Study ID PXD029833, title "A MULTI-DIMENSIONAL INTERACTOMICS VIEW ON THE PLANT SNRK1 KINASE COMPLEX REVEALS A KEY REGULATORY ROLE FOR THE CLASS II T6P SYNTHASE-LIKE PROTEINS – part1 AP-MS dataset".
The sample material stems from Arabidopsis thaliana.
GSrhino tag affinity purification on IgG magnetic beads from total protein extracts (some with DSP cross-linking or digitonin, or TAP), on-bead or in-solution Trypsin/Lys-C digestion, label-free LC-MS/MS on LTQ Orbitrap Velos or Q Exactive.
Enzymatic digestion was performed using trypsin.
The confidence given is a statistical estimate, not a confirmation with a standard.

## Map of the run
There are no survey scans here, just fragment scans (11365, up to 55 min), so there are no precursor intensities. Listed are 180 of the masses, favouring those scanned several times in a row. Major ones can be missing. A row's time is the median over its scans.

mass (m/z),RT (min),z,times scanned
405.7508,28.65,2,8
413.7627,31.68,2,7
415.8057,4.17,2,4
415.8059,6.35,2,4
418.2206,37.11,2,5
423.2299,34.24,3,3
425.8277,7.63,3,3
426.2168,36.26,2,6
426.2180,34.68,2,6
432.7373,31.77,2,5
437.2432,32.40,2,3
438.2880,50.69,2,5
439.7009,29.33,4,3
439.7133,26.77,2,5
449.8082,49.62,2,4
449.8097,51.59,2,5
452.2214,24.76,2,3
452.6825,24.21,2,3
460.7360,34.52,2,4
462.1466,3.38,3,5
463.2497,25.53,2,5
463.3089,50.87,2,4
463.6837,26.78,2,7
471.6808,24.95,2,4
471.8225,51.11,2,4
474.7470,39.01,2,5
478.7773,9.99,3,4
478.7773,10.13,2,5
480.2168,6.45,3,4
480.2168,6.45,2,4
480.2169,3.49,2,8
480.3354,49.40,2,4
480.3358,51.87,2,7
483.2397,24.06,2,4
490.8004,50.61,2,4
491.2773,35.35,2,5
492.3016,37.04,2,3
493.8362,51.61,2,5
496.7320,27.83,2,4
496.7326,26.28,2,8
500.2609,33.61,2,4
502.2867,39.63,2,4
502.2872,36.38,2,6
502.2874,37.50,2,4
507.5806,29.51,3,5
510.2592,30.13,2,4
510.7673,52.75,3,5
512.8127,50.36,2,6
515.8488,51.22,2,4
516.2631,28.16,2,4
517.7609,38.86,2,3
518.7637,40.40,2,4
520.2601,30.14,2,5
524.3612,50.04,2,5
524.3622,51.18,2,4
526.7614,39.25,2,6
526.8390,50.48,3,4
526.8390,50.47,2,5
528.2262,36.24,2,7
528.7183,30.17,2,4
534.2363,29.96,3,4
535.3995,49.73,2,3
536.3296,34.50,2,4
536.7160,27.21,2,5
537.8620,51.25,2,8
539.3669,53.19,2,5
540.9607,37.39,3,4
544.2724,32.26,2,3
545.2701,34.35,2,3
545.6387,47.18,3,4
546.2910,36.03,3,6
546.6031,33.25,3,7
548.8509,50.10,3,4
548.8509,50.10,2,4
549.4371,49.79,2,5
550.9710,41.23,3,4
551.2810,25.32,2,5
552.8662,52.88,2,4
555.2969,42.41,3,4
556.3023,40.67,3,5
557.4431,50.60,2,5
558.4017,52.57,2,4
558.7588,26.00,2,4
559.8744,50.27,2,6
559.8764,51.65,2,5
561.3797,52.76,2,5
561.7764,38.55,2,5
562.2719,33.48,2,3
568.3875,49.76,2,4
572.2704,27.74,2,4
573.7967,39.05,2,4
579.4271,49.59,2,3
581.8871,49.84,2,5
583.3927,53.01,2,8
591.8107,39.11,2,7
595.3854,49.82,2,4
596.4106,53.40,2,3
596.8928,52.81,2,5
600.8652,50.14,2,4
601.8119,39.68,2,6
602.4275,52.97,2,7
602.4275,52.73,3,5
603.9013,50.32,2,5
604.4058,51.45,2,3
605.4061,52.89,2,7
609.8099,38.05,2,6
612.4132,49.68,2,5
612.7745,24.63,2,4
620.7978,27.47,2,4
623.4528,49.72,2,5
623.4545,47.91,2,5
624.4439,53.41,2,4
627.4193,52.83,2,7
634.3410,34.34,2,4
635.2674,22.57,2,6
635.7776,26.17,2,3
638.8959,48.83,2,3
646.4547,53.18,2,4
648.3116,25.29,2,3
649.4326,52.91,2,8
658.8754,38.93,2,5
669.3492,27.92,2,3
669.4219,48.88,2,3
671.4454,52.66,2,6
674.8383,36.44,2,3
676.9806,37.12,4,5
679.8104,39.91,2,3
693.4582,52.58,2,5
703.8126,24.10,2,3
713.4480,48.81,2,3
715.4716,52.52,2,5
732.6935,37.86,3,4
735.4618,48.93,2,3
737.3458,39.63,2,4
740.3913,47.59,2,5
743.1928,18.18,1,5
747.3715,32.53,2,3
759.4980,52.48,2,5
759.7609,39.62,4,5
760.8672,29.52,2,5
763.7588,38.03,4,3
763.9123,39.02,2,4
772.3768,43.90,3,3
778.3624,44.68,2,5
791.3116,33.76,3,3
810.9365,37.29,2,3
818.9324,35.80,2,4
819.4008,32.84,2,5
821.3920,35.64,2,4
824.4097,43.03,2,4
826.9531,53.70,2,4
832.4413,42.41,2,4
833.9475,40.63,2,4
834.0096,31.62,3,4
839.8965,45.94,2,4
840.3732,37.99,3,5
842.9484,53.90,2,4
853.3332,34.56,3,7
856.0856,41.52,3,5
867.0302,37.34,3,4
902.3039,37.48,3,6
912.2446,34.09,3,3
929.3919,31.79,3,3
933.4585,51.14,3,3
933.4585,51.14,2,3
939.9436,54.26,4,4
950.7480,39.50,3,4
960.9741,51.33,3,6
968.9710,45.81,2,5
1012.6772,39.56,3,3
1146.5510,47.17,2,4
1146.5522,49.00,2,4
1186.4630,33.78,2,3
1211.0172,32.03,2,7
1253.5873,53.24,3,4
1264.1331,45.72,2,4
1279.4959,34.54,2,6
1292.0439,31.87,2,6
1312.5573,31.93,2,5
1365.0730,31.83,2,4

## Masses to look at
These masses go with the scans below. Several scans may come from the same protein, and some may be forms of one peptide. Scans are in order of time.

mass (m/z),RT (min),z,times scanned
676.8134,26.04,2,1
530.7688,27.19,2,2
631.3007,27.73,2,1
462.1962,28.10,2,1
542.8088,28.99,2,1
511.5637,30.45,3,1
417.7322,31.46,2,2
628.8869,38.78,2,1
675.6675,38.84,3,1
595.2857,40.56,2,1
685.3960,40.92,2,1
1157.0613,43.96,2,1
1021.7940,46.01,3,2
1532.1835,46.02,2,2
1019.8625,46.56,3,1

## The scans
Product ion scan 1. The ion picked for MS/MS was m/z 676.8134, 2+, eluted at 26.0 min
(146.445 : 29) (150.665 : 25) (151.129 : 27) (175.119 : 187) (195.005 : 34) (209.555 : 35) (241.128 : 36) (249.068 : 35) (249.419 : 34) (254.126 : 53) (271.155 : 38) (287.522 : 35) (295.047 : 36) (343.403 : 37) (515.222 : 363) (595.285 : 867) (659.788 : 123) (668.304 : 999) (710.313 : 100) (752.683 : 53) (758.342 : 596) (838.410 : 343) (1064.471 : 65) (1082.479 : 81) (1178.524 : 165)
Interpretation: NREDKDAGYER
ID confidence: secure
Other candidates: nothing close
Protein: RRM domain-containing protein (C24_LOCUS25672, A0A5S9YFG5)
Marked peaks: 175.119 = y1 | 595.285 = y5 | 710.313 = y6 | 838.410 = y7 | 1082.479 = y9 | 271.155 = b2 | 515.222 = b4 | 758.342 = b6 | 1064.471 = y9-H2O | 254.126 = b2-NH3 | 668.304 = parent-NH3++

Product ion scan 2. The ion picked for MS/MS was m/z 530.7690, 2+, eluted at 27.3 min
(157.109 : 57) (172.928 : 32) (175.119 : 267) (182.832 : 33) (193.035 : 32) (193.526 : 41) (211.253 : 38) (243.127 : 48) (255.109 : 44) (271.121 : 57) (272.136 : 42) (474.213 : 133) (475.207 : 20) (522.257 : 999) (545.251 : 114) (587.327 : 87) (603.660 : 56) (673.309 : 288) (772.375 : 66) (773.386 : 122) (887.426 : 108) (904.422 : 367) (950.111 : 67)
Interpretation: RMGEAQVNR
ID confidence: secure
Other candidates: nothing close
Protein: RRM domain-containing protein (C24_LOCUS25672, A0A5S9YFG5)
Marked peaks: 175.119 = y1 | 587.327 = y5 | 773.386 = y7 | 904.422 = y8 | 474.213 = b4 | 545.251 = b5 | 673.309 = b6 | 772.375 = b7 | 157.109 = y1-H2O | 272.136 = y2-NH3 | 271.121 = b2-NH3 | 522.257 = parent-NH3++

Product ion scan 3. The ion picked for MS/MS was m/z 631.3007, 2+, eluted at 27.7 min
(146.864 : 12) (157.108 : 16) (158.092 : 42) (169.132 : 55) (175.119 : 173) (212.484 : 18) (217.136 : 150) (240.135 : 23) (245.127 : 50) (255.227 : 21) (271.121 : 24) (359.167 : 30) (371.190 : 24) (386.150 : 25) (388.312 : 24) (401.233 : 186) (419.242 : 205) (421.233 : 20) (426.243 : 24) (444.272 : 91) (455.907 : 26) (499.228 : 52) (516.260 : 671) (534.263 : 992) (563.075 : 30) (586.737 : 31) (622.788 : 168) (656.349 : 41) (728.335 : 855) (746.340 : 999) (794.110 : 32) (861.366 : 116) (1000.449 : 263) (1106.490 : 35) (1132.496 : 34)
Interpretation: IMRDPDTGNSR
ID confidence: secure
Other candidates: nothing close
Protein: Splicing factor 3B subunit 4 (AT9943_LOCUS7050, A0A7G2E980)
Marked peaks: 175.119 = y1 | 534.263 = y5 | 746.340 = y7 | 861.366 = y8 | 245.127 = b2 | 401.233 = b3 | 516.260 = b4 | 728.335 = b6 | 1000.449 = b9 | 157.108 = y1-H2O | 158.092 = y1-NH3 | 359.167 = y3-NH3 | 499.228 = b4-NH3 | 217.136 = a2 | 622.788 = parent-NH3++

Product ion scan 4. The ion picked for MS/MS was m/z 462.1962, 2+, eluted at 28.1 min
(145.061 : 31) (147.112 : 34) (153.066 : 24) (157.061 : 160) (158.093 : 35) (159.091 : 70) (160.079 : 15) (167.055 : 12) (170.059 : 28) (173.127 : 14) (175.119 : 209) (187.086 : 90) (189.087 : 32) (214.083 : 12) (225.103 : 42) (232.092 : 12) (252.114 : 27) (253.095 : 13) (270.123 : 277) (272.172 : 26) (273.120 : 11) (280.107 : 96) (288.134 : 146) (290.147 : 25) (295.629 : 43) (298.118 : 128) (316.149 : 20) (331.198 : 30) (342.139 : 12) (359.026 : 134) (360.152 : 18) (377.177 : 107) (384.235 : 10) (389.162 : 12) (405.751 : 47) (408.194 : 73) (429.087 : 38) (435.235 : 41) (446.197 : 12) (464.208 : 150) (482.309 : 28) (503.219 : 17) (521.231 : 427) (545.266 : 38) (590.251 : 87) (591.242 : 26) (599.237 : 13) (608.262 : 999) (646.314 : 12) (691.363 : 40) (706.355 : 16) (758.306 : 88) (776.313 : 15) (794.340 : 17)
Interpretation: EWSGSSDR
ID confidence: secure
Other candidates: nothing close
Protein: RRM domain-containing protein (C24_LOCUS25672, A0A5S9YFG5)
Marked peaks: 175.119 = y1 | 290.147 = y2 | 377.177 = y3 | 464.208 = y4 | 521.231 = y5 | 608.262 = y6 | 794.340 = y7 | 158.093 = y1-NH3 | 273.120 = y2-NH3 | 360.152 = y3-NH3 | 446.197 = y4-H2O | 503.219 = y5-H2O | 252.114 = y5-H2O++ | 590.251 = y6-H2O | 591.242 = y6-NH3 | 295.629 = y6-H2O++ | 389.162 = y7-NH3++ | 298.118 = b2-H2O | 288.134 = a2 | 145.061 = internal-SG | 214.083 = internal-SGS-H2O | 232.092 = internal-SGS | 159.091 = immonium W

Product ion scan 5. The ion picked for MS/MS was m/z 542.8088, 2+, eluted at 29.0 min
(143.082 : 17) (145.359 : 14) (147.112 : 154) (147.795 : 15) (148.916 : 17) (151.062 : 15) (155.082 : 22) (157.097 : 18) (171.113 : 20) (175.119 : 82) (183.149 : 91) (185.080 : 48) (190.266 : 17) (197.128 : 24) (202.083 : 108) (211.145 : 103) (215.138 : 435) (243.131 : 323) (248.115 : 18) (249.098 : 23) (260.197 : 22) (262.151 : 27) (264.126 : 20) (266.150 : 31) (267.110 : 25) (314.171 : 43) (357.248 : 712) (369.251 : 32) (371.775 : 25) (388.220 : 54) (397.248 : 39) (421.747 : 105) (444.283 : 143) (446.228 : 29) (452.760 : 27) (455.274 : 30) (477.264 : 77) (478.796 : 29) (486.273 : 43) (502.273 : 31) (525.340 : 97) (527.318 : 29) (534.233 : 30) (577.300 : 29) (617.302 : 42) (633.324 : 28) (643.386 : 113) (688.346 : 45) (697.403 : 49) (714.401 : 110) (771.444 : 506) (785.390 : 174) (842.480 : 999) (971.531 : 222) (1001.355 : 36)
Interpretation: LEAGAVRPGSK
ID confidence: secure
Other candidates: nothing close
Protein: Tr-type G domain-containing protein (AXX17_At5g10290, A0A178UR52)
Marked peaks: 147.112 = y1 | 388.220 = y4 | 643.386 = y6 | 771.444 = y8 | 842.480 = y9 | 421.747 = y9++ | 971.531 = y10 | 486.273 = y10++ | 243.131 = b2 | 314.171 = b3 | 697.403 = b7 | 477.264 = y10-H2O++ | 215.138 = a2 | 155.082 = internal-PG | 171.113 = internal-AV

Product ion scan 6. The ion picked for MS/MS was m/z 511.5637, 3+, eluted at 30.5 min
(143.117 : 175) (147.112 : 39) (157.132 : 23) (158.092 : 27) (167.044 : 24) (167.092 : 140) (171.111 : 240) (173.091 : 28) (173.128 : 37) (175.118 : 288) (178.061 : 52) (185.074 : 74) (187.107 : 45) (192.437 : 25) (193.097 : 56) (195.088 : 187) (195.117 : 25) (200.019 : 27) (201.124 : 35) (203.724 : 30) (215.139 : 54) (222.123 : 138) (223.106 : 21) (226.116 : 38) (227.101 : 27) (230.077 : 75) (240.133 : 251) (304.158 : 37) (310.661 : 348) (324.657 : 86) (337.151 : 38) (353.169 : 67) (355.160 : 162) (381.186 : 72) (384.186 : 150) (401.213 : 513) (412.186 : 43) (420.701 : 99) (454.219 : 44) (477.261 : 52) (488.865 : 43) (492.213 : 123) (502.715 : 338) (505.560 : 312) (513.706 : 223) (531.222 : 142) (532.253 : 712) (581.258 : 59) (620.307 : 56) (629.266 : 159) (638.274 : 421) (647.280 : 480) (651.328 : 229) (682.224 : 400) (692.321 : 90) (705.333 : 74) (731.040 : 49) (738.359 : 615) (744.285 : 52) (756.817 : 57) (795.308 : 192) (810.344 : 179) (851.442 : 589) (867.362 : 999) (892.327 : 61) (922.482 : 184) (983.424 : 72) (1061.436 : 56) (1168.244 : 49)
Interpretation: EKDVGHGYDMPER
ID confidence: secure
Other candidates: nothing close
Protein: RRM domain-containing protein (C24_LOCUS25672, A0A5S9YFG5)
Marked peaks: 175.118 = y1 | 304.158 = y2 | 401.213 = y3 | 532.253 = y4 | 647.280 = y5 | 810.344 = y6 | 867.362 = y7 | 502.715 = y8++ | 1061.436 = y9 | 531.222 = y9++ | 638.274 = y11++ | 158.092 = y1-NH3 | 384.186 = y3-NH3 | 629.266 = y5-H2O | 240.133 = b2-H2O | 355.160 = b3-H2O | 324.657 = b6-H2O++ | 705.333 = b7-H2O | 353.169 = b7-H2O++ | 983.424 = b9-H2O | 492.213 = b9-H2O++ | 505.560 = parent-H2O+++ | 167.092 = internal-GH-CO | 195.088 = internal-GH | 227.101 = internal-PE

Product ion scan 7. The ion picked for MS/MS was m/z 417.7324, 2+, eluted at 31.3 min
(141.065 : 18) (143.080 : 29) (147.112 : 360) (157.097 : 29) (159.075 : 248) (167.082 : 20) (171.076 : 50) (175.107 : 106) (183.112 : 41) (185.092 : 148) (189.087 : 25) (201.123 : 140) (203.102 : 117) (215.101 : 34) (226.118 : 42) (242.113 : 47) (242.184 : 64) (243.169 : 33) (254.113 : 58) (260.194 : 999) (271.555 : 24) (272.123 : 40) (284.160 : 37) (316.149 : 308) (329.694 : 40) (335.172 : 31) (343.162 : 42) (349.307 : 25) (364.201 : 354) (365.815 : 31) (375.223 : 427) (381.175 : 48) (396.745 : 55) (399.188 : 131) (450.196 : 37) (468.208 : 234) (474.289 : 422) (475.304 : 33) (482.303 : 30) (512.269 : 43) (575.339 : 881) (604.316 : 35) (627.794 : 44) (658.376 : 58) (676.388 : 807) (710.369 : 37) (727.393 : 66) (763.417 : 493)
Interpretation: unknown

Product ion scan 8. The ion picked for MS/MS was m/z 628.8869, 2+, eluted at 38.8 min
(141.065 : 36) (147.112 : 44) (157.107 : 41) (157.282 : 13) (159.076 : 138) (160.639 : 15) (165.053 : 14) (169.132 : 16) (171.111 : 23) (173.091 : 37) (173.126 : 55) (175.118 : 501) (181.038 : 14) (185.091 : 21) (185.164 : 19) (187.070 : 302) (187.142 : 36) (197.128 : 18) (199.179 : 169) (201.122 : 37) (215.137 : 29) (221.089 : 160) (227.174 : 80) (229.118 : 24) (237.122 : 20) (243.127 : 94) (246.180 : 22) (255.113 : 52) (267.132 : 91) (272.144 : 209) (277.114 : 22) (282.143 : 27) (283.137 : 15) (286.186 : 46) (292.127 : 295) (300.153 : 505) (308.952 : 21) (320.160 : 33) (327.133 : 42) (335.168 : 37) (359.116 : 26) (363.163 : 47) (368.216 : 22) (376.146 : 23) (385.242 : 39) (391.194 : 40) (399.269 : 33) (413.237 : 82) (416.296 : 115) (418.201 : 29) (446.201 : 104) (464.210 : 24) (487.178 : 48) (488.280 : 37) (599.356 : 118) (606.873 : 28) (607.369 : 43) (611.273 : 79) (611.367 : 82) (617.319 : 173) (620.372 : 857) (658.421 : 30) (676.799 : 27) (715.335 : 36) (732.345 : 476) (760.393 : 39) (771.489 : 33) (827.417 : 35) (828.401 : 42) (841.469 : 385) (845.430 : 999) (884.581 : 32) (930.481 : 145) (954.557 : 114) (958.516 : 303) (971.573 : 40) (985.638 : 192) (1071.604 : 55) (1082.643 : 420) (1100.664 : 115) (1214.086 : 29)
Interpretation: none found

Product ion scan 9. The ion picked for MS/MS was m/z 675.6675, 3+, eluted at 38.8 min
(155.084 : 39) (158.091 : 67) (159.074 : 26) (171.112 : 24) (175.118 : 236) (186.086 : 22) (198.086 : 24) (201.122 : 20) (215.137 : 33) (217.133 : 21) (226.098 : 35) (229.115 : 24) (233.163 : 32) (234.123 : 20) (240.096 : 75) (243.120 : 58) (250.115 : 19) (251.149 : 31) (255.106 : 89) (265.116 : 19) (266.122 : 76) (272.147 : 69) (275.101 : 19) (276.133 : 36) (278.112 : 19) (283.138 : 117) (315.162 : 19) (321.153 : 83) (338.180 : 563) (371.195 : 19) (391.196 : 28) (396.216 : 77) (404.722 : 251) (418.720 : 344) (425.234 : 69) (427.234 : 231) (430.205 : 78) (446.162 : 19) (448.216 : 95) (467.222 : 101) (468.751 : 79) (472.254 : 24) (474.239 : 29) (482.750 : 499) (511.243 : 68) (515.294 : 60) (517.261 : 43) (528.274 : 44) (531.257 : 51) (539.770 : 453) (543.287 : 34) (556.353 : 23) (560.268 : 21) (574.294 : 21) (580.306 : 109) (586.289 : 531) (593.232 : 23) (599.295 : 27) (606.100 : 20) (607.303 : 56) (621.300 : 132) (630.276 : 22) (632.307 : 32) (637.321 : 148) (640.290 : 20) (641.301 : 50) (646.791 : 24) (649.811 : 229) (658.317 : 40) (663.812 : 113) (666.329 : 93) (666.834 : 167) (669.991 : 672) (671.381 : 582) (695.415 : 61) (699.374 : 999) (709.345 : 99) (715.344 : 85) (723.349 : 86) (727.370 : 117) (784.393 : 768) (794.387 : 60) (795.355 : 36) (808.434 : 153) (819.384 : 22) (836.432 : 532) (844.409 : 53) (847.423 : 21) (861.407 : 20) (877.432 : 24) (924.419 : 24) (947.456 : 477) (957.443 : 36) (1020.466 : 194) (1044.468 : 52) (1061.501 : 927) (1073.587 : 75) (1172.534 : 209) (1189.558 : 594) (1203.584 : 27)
Interpretation: DRVTNLHQNYGFIEYR
ID confidence: secure
Other candidates: nothing close
Protein: Splicing factor 3B subunit 4 (AT9943_LOCUS7050, A0A7G2E980)
Marked peaks: 175.118 = y1 | 338.180 = y2 | 467.222 = y3 | 580.306 = y4 | 727.370 = y5 | 784.393 = y6 | 947.456 = y7 | 1061.501 = y8 | 531.257 = y8++ | 1189.558 = y9 | 663.812 = y10++ | 877.432 = y14++ | 637.321 = y15+++ | 586.289 = b5 | 699.374 = b6 | 836.432 = b7 | 418.720 = b7++ | 482.750 = b8++ | 539.770 = b9++ | 621.300 = b10++ | 649.811 = b11++ | 723.349 = b12++ | 844.409 = b14++ | 158.091 = y1-NH3 | 321.153 = y2-NH3 | 1044.468 = y8-NH3 | 1172.534 = y9-NH3 | 819.384 = y13-NH3++ | 255.106 = b2-NH3 | 641.301 = b11-NH3++ | 671.381 = a6 | 808.434 = a7 | 669.991 = parent-NH3+++ | 201.122 = internal-VT | 250.115 = internal-NY-CO | 251.149 = internal-LH | 266.122 = internal-HQ | 278.112 = internal-NY | 315.162 = internal-VTN

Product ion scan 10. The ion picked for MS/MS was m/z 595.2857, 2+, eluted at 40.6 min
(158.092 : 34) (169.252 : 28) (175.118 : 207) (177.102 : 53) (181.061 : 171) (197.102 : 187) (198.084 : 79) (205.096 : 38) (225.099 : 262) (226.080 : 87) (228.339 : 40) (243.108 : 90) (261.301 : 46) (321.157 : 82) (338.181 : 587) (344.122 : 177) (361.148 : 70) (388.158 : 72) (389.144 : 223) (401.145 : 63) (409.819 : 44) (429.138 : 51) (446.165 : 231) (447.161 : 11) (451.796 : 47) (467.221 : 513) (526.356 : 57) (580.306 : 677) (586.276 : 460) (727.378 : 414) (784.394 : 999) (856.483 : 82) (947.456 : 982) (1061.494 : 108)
Against scan 9, this peptide measures about 835.42 Da lighter. Shared peaks include scan 9's y1, y2, y3, y4, y5, y6, y7 and y8.
Interpretation: QNYGFIEYR
ID confidence: secure
Other candidates: nothing close
Protein: Splicing factor 3B subunit 4 (AT9943_LOCUS7050, A0A7G2E980)
Marked peaks: 175.118 = y1 | 338.181 = y2 | 467.221 = y3 | 580.306 = y4 | 727.378 = y5 | 784.394 = y6 | 947.456 = y7 | 1061.494 = y8 | 243.108 = b2 | 158.092 = y1-NH3 | 321.157 = y2-NH3 | 225.099 = b2-H2O | 226.080 = b2-NH3 | 388.158 = b3-H2O | 389.144 = b3-NH3 | 446.165 = b4-NH3 | 586.276 = parent-H2O++ | 177.102 = internal-GF-CO | 205.096 = internal-GF

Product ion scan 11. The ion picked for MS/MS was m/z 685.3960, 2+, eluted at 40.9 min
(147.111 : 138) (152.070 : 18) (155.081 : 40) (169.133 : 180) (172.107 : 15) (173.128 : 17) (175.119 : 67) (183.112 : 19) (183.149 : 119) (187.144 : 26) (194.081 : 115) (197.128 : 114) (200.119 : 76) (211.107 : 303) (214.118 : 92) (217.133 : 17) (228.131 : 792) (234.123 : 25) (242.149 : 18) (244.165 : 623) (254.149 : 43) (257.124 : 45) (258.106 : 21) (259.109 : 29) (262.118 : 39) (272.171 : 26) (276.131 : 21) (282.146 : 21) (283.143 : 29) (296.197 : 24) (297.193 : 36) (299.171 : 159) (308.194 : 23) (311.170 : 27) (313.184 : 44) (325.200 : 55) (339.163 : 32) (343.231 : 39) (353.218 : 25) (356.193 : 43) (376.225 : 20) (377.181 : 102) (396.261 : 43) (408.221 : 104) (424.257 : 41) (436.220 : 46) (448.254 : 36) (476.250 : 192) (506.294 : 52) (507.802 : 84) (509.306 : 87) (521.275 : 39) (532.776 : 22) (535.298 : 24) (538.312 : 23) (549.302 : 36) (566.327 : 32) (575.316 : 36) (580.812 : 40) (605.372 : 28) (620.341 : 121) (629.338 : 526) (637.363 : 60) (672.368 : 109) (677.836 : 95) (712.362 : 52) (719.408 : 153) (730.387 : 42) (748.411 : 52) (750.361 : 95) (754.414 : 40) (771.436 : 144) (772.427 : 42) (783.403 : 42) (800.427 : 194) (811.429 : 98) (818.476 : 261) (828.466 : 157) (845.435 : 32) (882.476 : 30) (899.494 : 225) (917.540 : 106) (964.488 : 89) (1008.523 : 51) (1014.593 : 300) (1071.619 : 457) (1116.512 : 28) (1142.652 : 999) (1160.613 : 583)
Interpretation: VQAGPVVNVYVPK
ID confidence: secure
Other candidates: nothing close
Protein: Splicing factor 3B subunit 4 (AT9943_LOCUS7050, A0A7G2E980)
Marked peaks: 147.111 = y1 | 244.165 = y2 | 343.231 = y3 | 506.294 = y4 | 605.372 = y5 | 719.408 = y6 | 818.476 = y7 | 917.540 = y8 | 1014.593 = y9 | 507.802 = y9++ | 1071.619 = y10 | 1142.652 = y11 | 228.131 = b2 | 299.171 = b3 | 356.193 = b4 | 211.107 = b2-NH3 | 282.146 = b3-NH3 | 339.163 = b4-NH3 | 436.220 = b5-NH3 | 155.081 = internal-GP | 169.133 = internal-PV-CO | 197.128 = internal-PV | 214.118 = internal-VN | 254.149 = internal-GPV | 257.124 = internal-QAG | 296.197 = internal-PVV | 313.184 = internal-VVN | 353.218 = internal-GPVV | 377.181 = internal-NVY | 476.250 = internal-VNVY | 509.306 = internal-PVVNV | 672.368 = internal-PVVNVY

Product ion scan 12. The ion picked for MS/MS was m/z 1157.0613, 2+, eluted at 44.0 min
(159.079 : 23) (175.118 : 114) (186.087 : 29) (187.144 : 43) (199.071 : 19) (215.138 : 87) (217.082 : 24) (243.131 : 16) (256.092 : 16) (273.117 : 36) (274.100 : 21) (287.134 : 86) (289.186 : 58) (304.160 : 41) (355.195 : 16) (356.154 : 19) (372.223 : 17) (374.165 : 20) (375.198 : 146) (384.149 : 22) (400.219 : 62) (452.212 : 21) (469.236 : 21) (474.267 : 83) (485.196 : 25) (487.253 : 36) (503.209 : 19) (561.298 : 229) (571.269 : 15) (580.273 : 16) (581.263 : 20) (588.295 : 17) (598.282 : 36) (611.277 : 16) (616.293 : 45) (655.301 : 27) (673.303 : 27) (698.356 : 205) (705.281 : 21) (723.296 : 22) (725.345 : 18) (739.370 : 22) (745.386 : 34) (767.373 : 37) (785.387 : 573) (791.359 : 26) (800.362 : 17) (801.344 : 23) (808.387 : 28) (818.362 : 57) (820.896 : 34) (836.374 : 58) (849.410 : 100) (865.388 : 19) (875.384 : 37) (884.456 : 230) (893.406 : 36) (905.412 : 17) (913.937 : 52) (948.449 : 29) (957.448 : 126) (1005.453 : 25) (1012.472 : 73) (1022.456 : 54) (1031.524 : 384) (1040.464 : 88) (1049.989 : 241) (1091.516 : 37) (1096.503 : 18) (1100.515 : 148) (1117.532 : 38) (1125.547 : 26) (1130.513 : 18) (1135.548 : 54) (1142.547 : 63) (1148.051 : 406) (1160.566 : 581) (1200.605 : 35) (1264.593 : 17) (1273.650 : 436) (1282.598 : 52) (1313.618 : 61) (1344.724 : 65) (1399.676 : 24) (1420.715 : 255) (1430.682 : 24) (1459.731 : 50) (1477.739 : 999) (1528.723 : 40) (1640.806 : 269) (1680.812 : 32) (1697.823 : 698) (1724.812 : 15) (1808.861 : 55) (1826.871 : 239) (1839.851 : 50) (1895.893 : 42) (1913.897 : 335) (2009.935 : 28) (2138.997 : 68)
Interpretation: LTGQSEGYGFIEFVSHSVAER
ID confidence: secure
Other candidates: nothing close
Protein: Polyadenylate-binding protein RBP45A (RBP45A, Q9FPJ8)
Marked peaks: 175.118 = y1 | 304.160 = y2 | 375.198 = y3 | 474.267 = y4 | 561.298 = y5 | 698.356 = y6 | 785.387 = y7 | 884.456 = y8 | 1031.524 = y9 | 1160.566 = y10 | 1273.650 = y11 | 1420.715 = y12 | 1477.739 = y13 | 739.370 = y13++ | 1640.806 = y14 | 1697.823 = y15 | 849.410 = y15++ | 1826.871 = y16 | 913.937 = y16++ | 1913.897 = y17 | 957.448 = y17++ | 1049.989 = y19++ | 1100.515 = y20++ | 215.138 = b2 | 400.219 = b4 | 487.253 = b5 | 616.293 = b6 | 836.374 = b8 | 893.406 = b9 | 1040.464 = b10 | 1282.598 = b12 | 1528.723 = b14 | 1839.851 = b17 | 2138.997 = b20 | 287.134 = y2-NH3 | 767.373 = y7-H2O | 1142.547 = y10-H2O | 1459.731 = y13-H2O | 1680.812 = y15-NH3 | 1808.861 = y16-H2O | 1895.893 = y17-H2O | 948.449 = y17-H2O++ | 1012.472 = y18-H2O++ | 1091.516 = y20-H2O++ | 469.236 = b5-H2O | 598.282 = b6-H2O | 655.301 = b7-H2O | 818.362 = b8-H2O | 875.384 = b9-H2O | 1022.456 = b10-H2O | 1135.548 = b11-H2O | 1264.593 = b12-H2O | 187.144 = a2 | 372.223 = a4 | 588.295 = a6 | 808.387 = a8 | 1148.051 = parent-H2O++ | 186.087 = internal-GQ | 199.071 = internal-SE-H2O | 217.082 = internal-SE | 273.117 = internal-GQS | 374.165 = internal-TGQS

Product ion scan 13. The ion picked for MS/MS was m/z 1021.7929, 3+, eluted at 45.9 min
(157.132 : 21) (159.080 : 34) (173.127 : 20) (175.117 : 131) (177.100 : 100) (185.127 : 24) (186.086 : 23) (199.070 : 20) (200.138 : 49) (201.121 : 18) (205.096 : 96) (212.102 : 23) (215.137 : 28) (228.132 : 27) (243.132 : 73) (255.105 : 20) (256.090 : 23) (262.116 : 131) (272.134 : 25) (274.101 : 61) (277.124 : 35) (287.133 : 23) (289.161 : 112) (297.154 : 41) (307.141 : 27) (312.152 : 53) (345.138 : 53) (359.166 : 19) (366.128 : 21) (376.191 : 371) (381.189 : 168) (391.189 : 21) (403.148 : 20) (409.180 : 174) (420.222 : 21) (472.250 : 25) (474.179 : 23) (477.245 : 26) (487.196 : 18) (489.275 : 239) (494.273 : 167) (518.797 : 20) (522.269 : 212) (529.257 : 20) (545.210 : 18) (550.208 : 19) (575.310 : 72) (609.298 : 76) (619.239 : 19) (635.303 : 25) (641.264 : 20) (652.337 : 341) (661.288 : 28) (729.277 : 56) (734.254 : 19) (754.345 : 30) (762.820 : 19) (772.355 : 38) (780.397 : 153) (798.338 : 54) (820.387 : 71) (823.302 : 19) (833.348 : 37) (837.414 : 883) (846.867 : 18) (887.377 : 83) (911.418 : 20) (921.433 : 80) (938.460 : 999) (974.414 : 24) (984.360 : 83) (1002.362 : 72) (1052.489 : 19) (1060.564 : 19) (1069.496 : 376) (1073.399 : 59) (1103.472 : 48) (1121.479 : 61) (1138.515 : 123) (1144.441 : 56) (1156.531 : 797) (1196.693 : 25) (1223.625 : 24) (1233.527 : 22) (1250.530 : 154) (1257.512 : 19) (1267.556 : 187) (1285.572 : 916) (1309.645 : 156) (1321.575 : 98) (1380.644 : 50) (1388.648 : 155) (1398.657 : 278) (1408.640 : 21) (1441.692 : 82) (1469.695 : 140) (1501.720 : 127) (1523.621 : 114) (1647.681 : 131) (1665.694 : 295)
Interpretation: GFGFISYDSFEASDAAIESMTGQYLSNR
ID confidence: secure
Other candidates: nothing close
Protein: Splicing factor 3B subunit 4 (AT9943_LOCUS7050, A0A7G2E980)
Marked peaks: 175.117 = y1 | 289.161 = y2 | 376.191 = y3 | 489.275 = y4 | 652.337 = y5 | 780.397 = y6 | 837.414 = y7 | 938.460 = y8 | 1069.496 = y9 | 1156.531 = y10 | 1285.572 = y11 | 1398.657 = y12 | 1469.695 = y13 | 205.096 = b2 | 262.116 = b3 | 409.180 = b4 | 522.269 = b5 | 609.298 = b6 | 772.355 = b7 | 887.377 = b8 | 974.414 = b9 | 1121.479 = b10 | 1250.530 = b11 | 1321.575 = b12 | 1523.621 = b14 | 1665.694 = b16 | 272.134 = y2-NH3 | 359.166 = y3-NH3 | 472.250 = y4-NH3 | 635.303 = y5-NH3 | 820.387 = y7-NH3 | 921.433 = y8-NH3 | 1138.515 = y10-H2O | 1267.556 = y11-H2O | 1380.644 = y12-H2O | 754.345 = b7-H2O | 1103.472 = b10-H2O | 1647.681 = b16-H2O | 177.100 = a2 | 381.189 = a4 | 494.273 = a5 | 157.132 = internal-AI-CO | 173.127 = internal-IS-CO | 185.127 = internal-AI | 186.086 = internal-GQ | 201.121 = internal-IS | 215.137 = internal-IE-CO | 243.132 = internal-IE | 256.090 = internal-ASD-H2O | 274.101 = internal-ASD | 287.133 = internal-TGQ | 345.138 = internal-ASDA | 366.128 = internal-SYD

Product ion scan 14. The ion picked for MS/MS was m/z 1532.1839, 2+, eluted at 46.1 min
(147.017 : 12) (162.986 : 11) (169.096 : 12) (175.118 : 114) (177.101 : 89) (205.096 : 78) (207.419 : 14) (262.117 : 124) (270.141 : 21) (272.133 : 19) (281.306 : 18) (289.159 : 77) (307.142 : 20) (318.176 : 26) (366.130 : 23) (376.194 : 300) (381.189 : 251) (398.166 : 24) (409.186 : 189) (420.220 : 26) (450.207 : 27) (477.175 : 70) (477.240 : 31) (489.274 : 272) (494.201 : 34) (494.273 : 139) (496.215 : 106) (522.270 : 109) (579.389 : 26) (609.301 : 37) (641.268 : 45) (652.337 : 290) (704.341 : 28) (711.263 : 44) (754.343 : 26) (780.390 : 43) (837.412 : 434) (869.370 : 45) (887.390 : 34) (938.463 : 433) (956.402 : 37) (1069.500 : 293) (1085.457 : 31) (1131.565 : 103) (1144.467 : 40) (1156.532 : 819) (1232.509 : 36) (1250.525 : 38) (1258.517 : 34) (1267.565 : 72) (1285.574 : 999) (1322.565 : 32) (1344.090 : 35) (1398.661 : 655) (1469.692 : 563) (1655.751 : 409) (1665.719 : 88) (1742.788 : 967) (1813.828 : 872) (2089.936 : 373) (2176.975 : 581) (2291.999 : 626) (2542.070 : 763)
Same neutral mass as scan 13, in a different charge state and at about the same time. The peaks in common include scan 13's y6, y7, y8, y9, y10, y11, y12 and y13.
Interpretation: GFGFISYDSFEASDAAIESMTGQYLSNR
ID confidence: secure
Other candidates: nothing close
Protein: Splicing factor 3B subunit 4 (AT9943_LOCUS7050, A0A7G2E980)
Marked peaks: 175.118 = y1 | 289.159 = y2 | 376.194 = y3 | 489.274 = y4 | 652.337 = y5 | 780.390 = y6 | 837.412 = y7 | 938.463 = y8 | 1069.500 = y9 | 1156.532 = y10 | 1285.574 = y11 | 1398.661 = y12 | 1469.692 = y13 | 1655.751 = y15 | 1742.788 = y16 | 1813.828 = y17 | 2089.936 = y19 | 2176.975 = y20 | 2291.999 = y21 | 2542.070 = y23 | 205.096 = b2 | 262.117 = b3 | 409.186 = b4 | 522.270 = b5 | 609.301 = b6 | 887.390 = b8 | 1250.525 = b11 | 272.133 = y2-NH3 | 1267.565 = y11-H2O | 754.343 = b7-H2O | 869.370 = b8-H2O | 956.402 = b9-H2O | 1232.509 = b11-H2O | 177.101 = a2 | 381.189 = a4 | 494.273 = a5 | 318.176 = internal-GFI | 366.130 = internal-SYD

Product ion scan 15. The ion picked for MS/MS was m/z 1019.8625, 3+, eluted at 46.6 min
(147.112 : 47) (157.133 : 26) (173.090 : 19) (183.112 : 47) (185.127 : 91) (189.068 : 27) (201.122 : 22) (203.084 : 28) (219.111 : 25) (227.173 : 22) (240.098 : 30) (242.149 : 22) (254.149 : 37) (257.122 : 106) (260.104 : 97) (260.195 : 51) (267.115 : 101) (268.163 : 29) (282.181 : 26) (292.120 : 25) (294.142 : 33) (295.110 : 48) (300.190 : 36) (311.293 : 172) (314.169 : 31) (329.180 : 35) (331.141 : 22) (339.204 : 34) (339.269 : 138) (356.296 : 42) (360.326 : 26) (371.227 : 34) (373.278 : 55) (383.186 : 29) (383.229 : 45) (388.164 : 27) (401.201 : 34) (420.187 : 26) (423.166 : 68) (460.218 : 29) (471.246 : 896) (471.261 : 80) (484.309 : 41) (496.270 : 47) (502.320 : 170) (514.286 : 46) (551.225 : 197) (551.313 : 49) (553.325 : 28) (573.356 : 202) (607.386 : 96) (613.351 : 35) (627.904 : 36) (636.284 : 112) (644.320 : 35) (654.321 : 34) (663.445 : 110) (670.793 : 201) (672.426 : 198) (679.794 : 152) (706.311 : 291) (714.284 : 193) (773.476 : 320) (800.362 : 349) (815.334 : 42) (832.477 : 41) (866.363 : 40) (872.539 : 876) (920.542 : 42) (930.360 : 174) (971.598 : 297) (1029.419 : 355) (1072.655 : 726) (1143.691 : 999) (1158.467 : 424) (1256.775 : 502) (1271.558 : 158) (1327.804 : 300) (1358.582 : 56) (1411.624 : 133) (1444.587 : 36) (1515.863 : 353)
Interpretation: YMQQYTDVELSALGMAIATVVTVAEILK
ID confidence: secure
Other candidates: nothing close
Protein: Alba DNA/RNA-binding protein (IRP5, Q9LP53)
Marked peaks: 147.112 = y1 | 260.195 = y2 | 373.278 = y3 | 502.320 = y4 | 573.356 = y5 | 672.426 = y6 | 773.476 = y7 | 872.539 = y8 | 971.598 = y9 | 1072.655 = y10 | 1143.691 = y11 | 1256.775 = y12 | 1327.804 = y13 | 1515.863 = y15 | 295.110 = b2 | 423.166 = b3 | 551.225 = b4 | 714.284 = b5 | 815.334 = b6 | 930.360 = b7 | 1029.419 = b8 | 1158.467 = b9 | 1271.558 = b10 | 1358.582 = b11 | 484.309 = y4-H2O | 1411.624 = b12-H2O | 267.115 = a2 | 157.133 = internal-AL-CO | 173.090 = internal-AT | 183.112 = internal-LS-H2O | 185.127 = internal-AL | 189.068 = internal-GM | 201.122 = internal-LS | 203.084 = internal-MA | 227.173 = internal-IL | 242.149 = internal-ALG | 257.122 = internal-QQ | 260.104 = internal-MQ | 282.181 = internal-TVV-H2O | 300.190 = internal-TVV | 314.169 = internal-AEI | 329.180 = internal-SALG | 371.227 = internal-ATVV | 388.164 = internal-MQQ | 401.201 = internal-ELSA | 420.187 = internal-QQY

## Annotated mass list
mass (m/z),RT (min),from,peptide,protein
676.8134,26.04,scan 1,NREDKDAGYER,RRM domain-containing protein (A0A5S9YFG5)
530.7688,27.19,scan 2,RMGEAQVNR,RRM domain-containing protein (A0A5S9YFG5)
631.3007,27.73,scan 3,IMRDPDTGNSR,Splicing factor 3B subunit 4 (A0A7G2E980)
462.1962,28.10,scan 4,EWSGSSDR,RRM domain-containing protein (A0A5S9YFG5)
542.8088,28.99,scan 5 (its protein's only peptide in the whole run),LEAGAVRPGSK,Tr-type G domain-containing protein (A0A178UR52) (rests on one peptide)
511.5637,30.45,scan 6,EKDVGHGYDMPER,RRM domain-containing protein (A0A5S9YFG5)
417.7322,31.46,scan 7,no label,-
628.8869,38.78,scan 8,no label,-
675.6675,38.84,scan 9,DRVTNLHQNYGFIEYR,Splicing factor 3B subunit 4 (A0A7G2E980)
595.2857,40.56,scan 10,QNYGFIEYR,Splicing factor 3B subunit 4 (A0A7G2E980)
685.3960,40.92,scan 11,VQAGPVVNVYVPK,Splicing factor 3B subunit 4 (A0A7G2E980)
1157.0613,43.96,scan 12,LTGQSEGYGFIEFVSHSVAER,RBP45A
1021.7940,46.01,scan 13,GFGFISYDSFEASDAAIESMTGQYLSNR,Splicing factor 3B subunit 4 (A0A7G2E980)
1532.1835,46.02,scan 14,GFGFISYDSFEASDAAIESMTGQYLSNR,Splicing factor 3B subunit 4 (A0A7G2E980)
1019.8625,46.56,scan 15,YMQQYTDVELSALGMAIATVVTVAEILK,IRP5

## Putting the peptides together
- Scans 1, 2, 4 and 6: 4 peptides of RRM domain-containing protein (C24_LOCUS25672, A0A5S9YFG5). These scans cover residues 315-323, 569-576, 578-588 and 593-605 of its 708 residues.
- Scans 3, 9, 10, 11, 13 and 14: 5 peptides of Splicing factor 3B subunit 4 (AT9943_LOCUS7050, A0A7G2E980). These scans cover residues 430-458 and 528-566 of its 761 residues.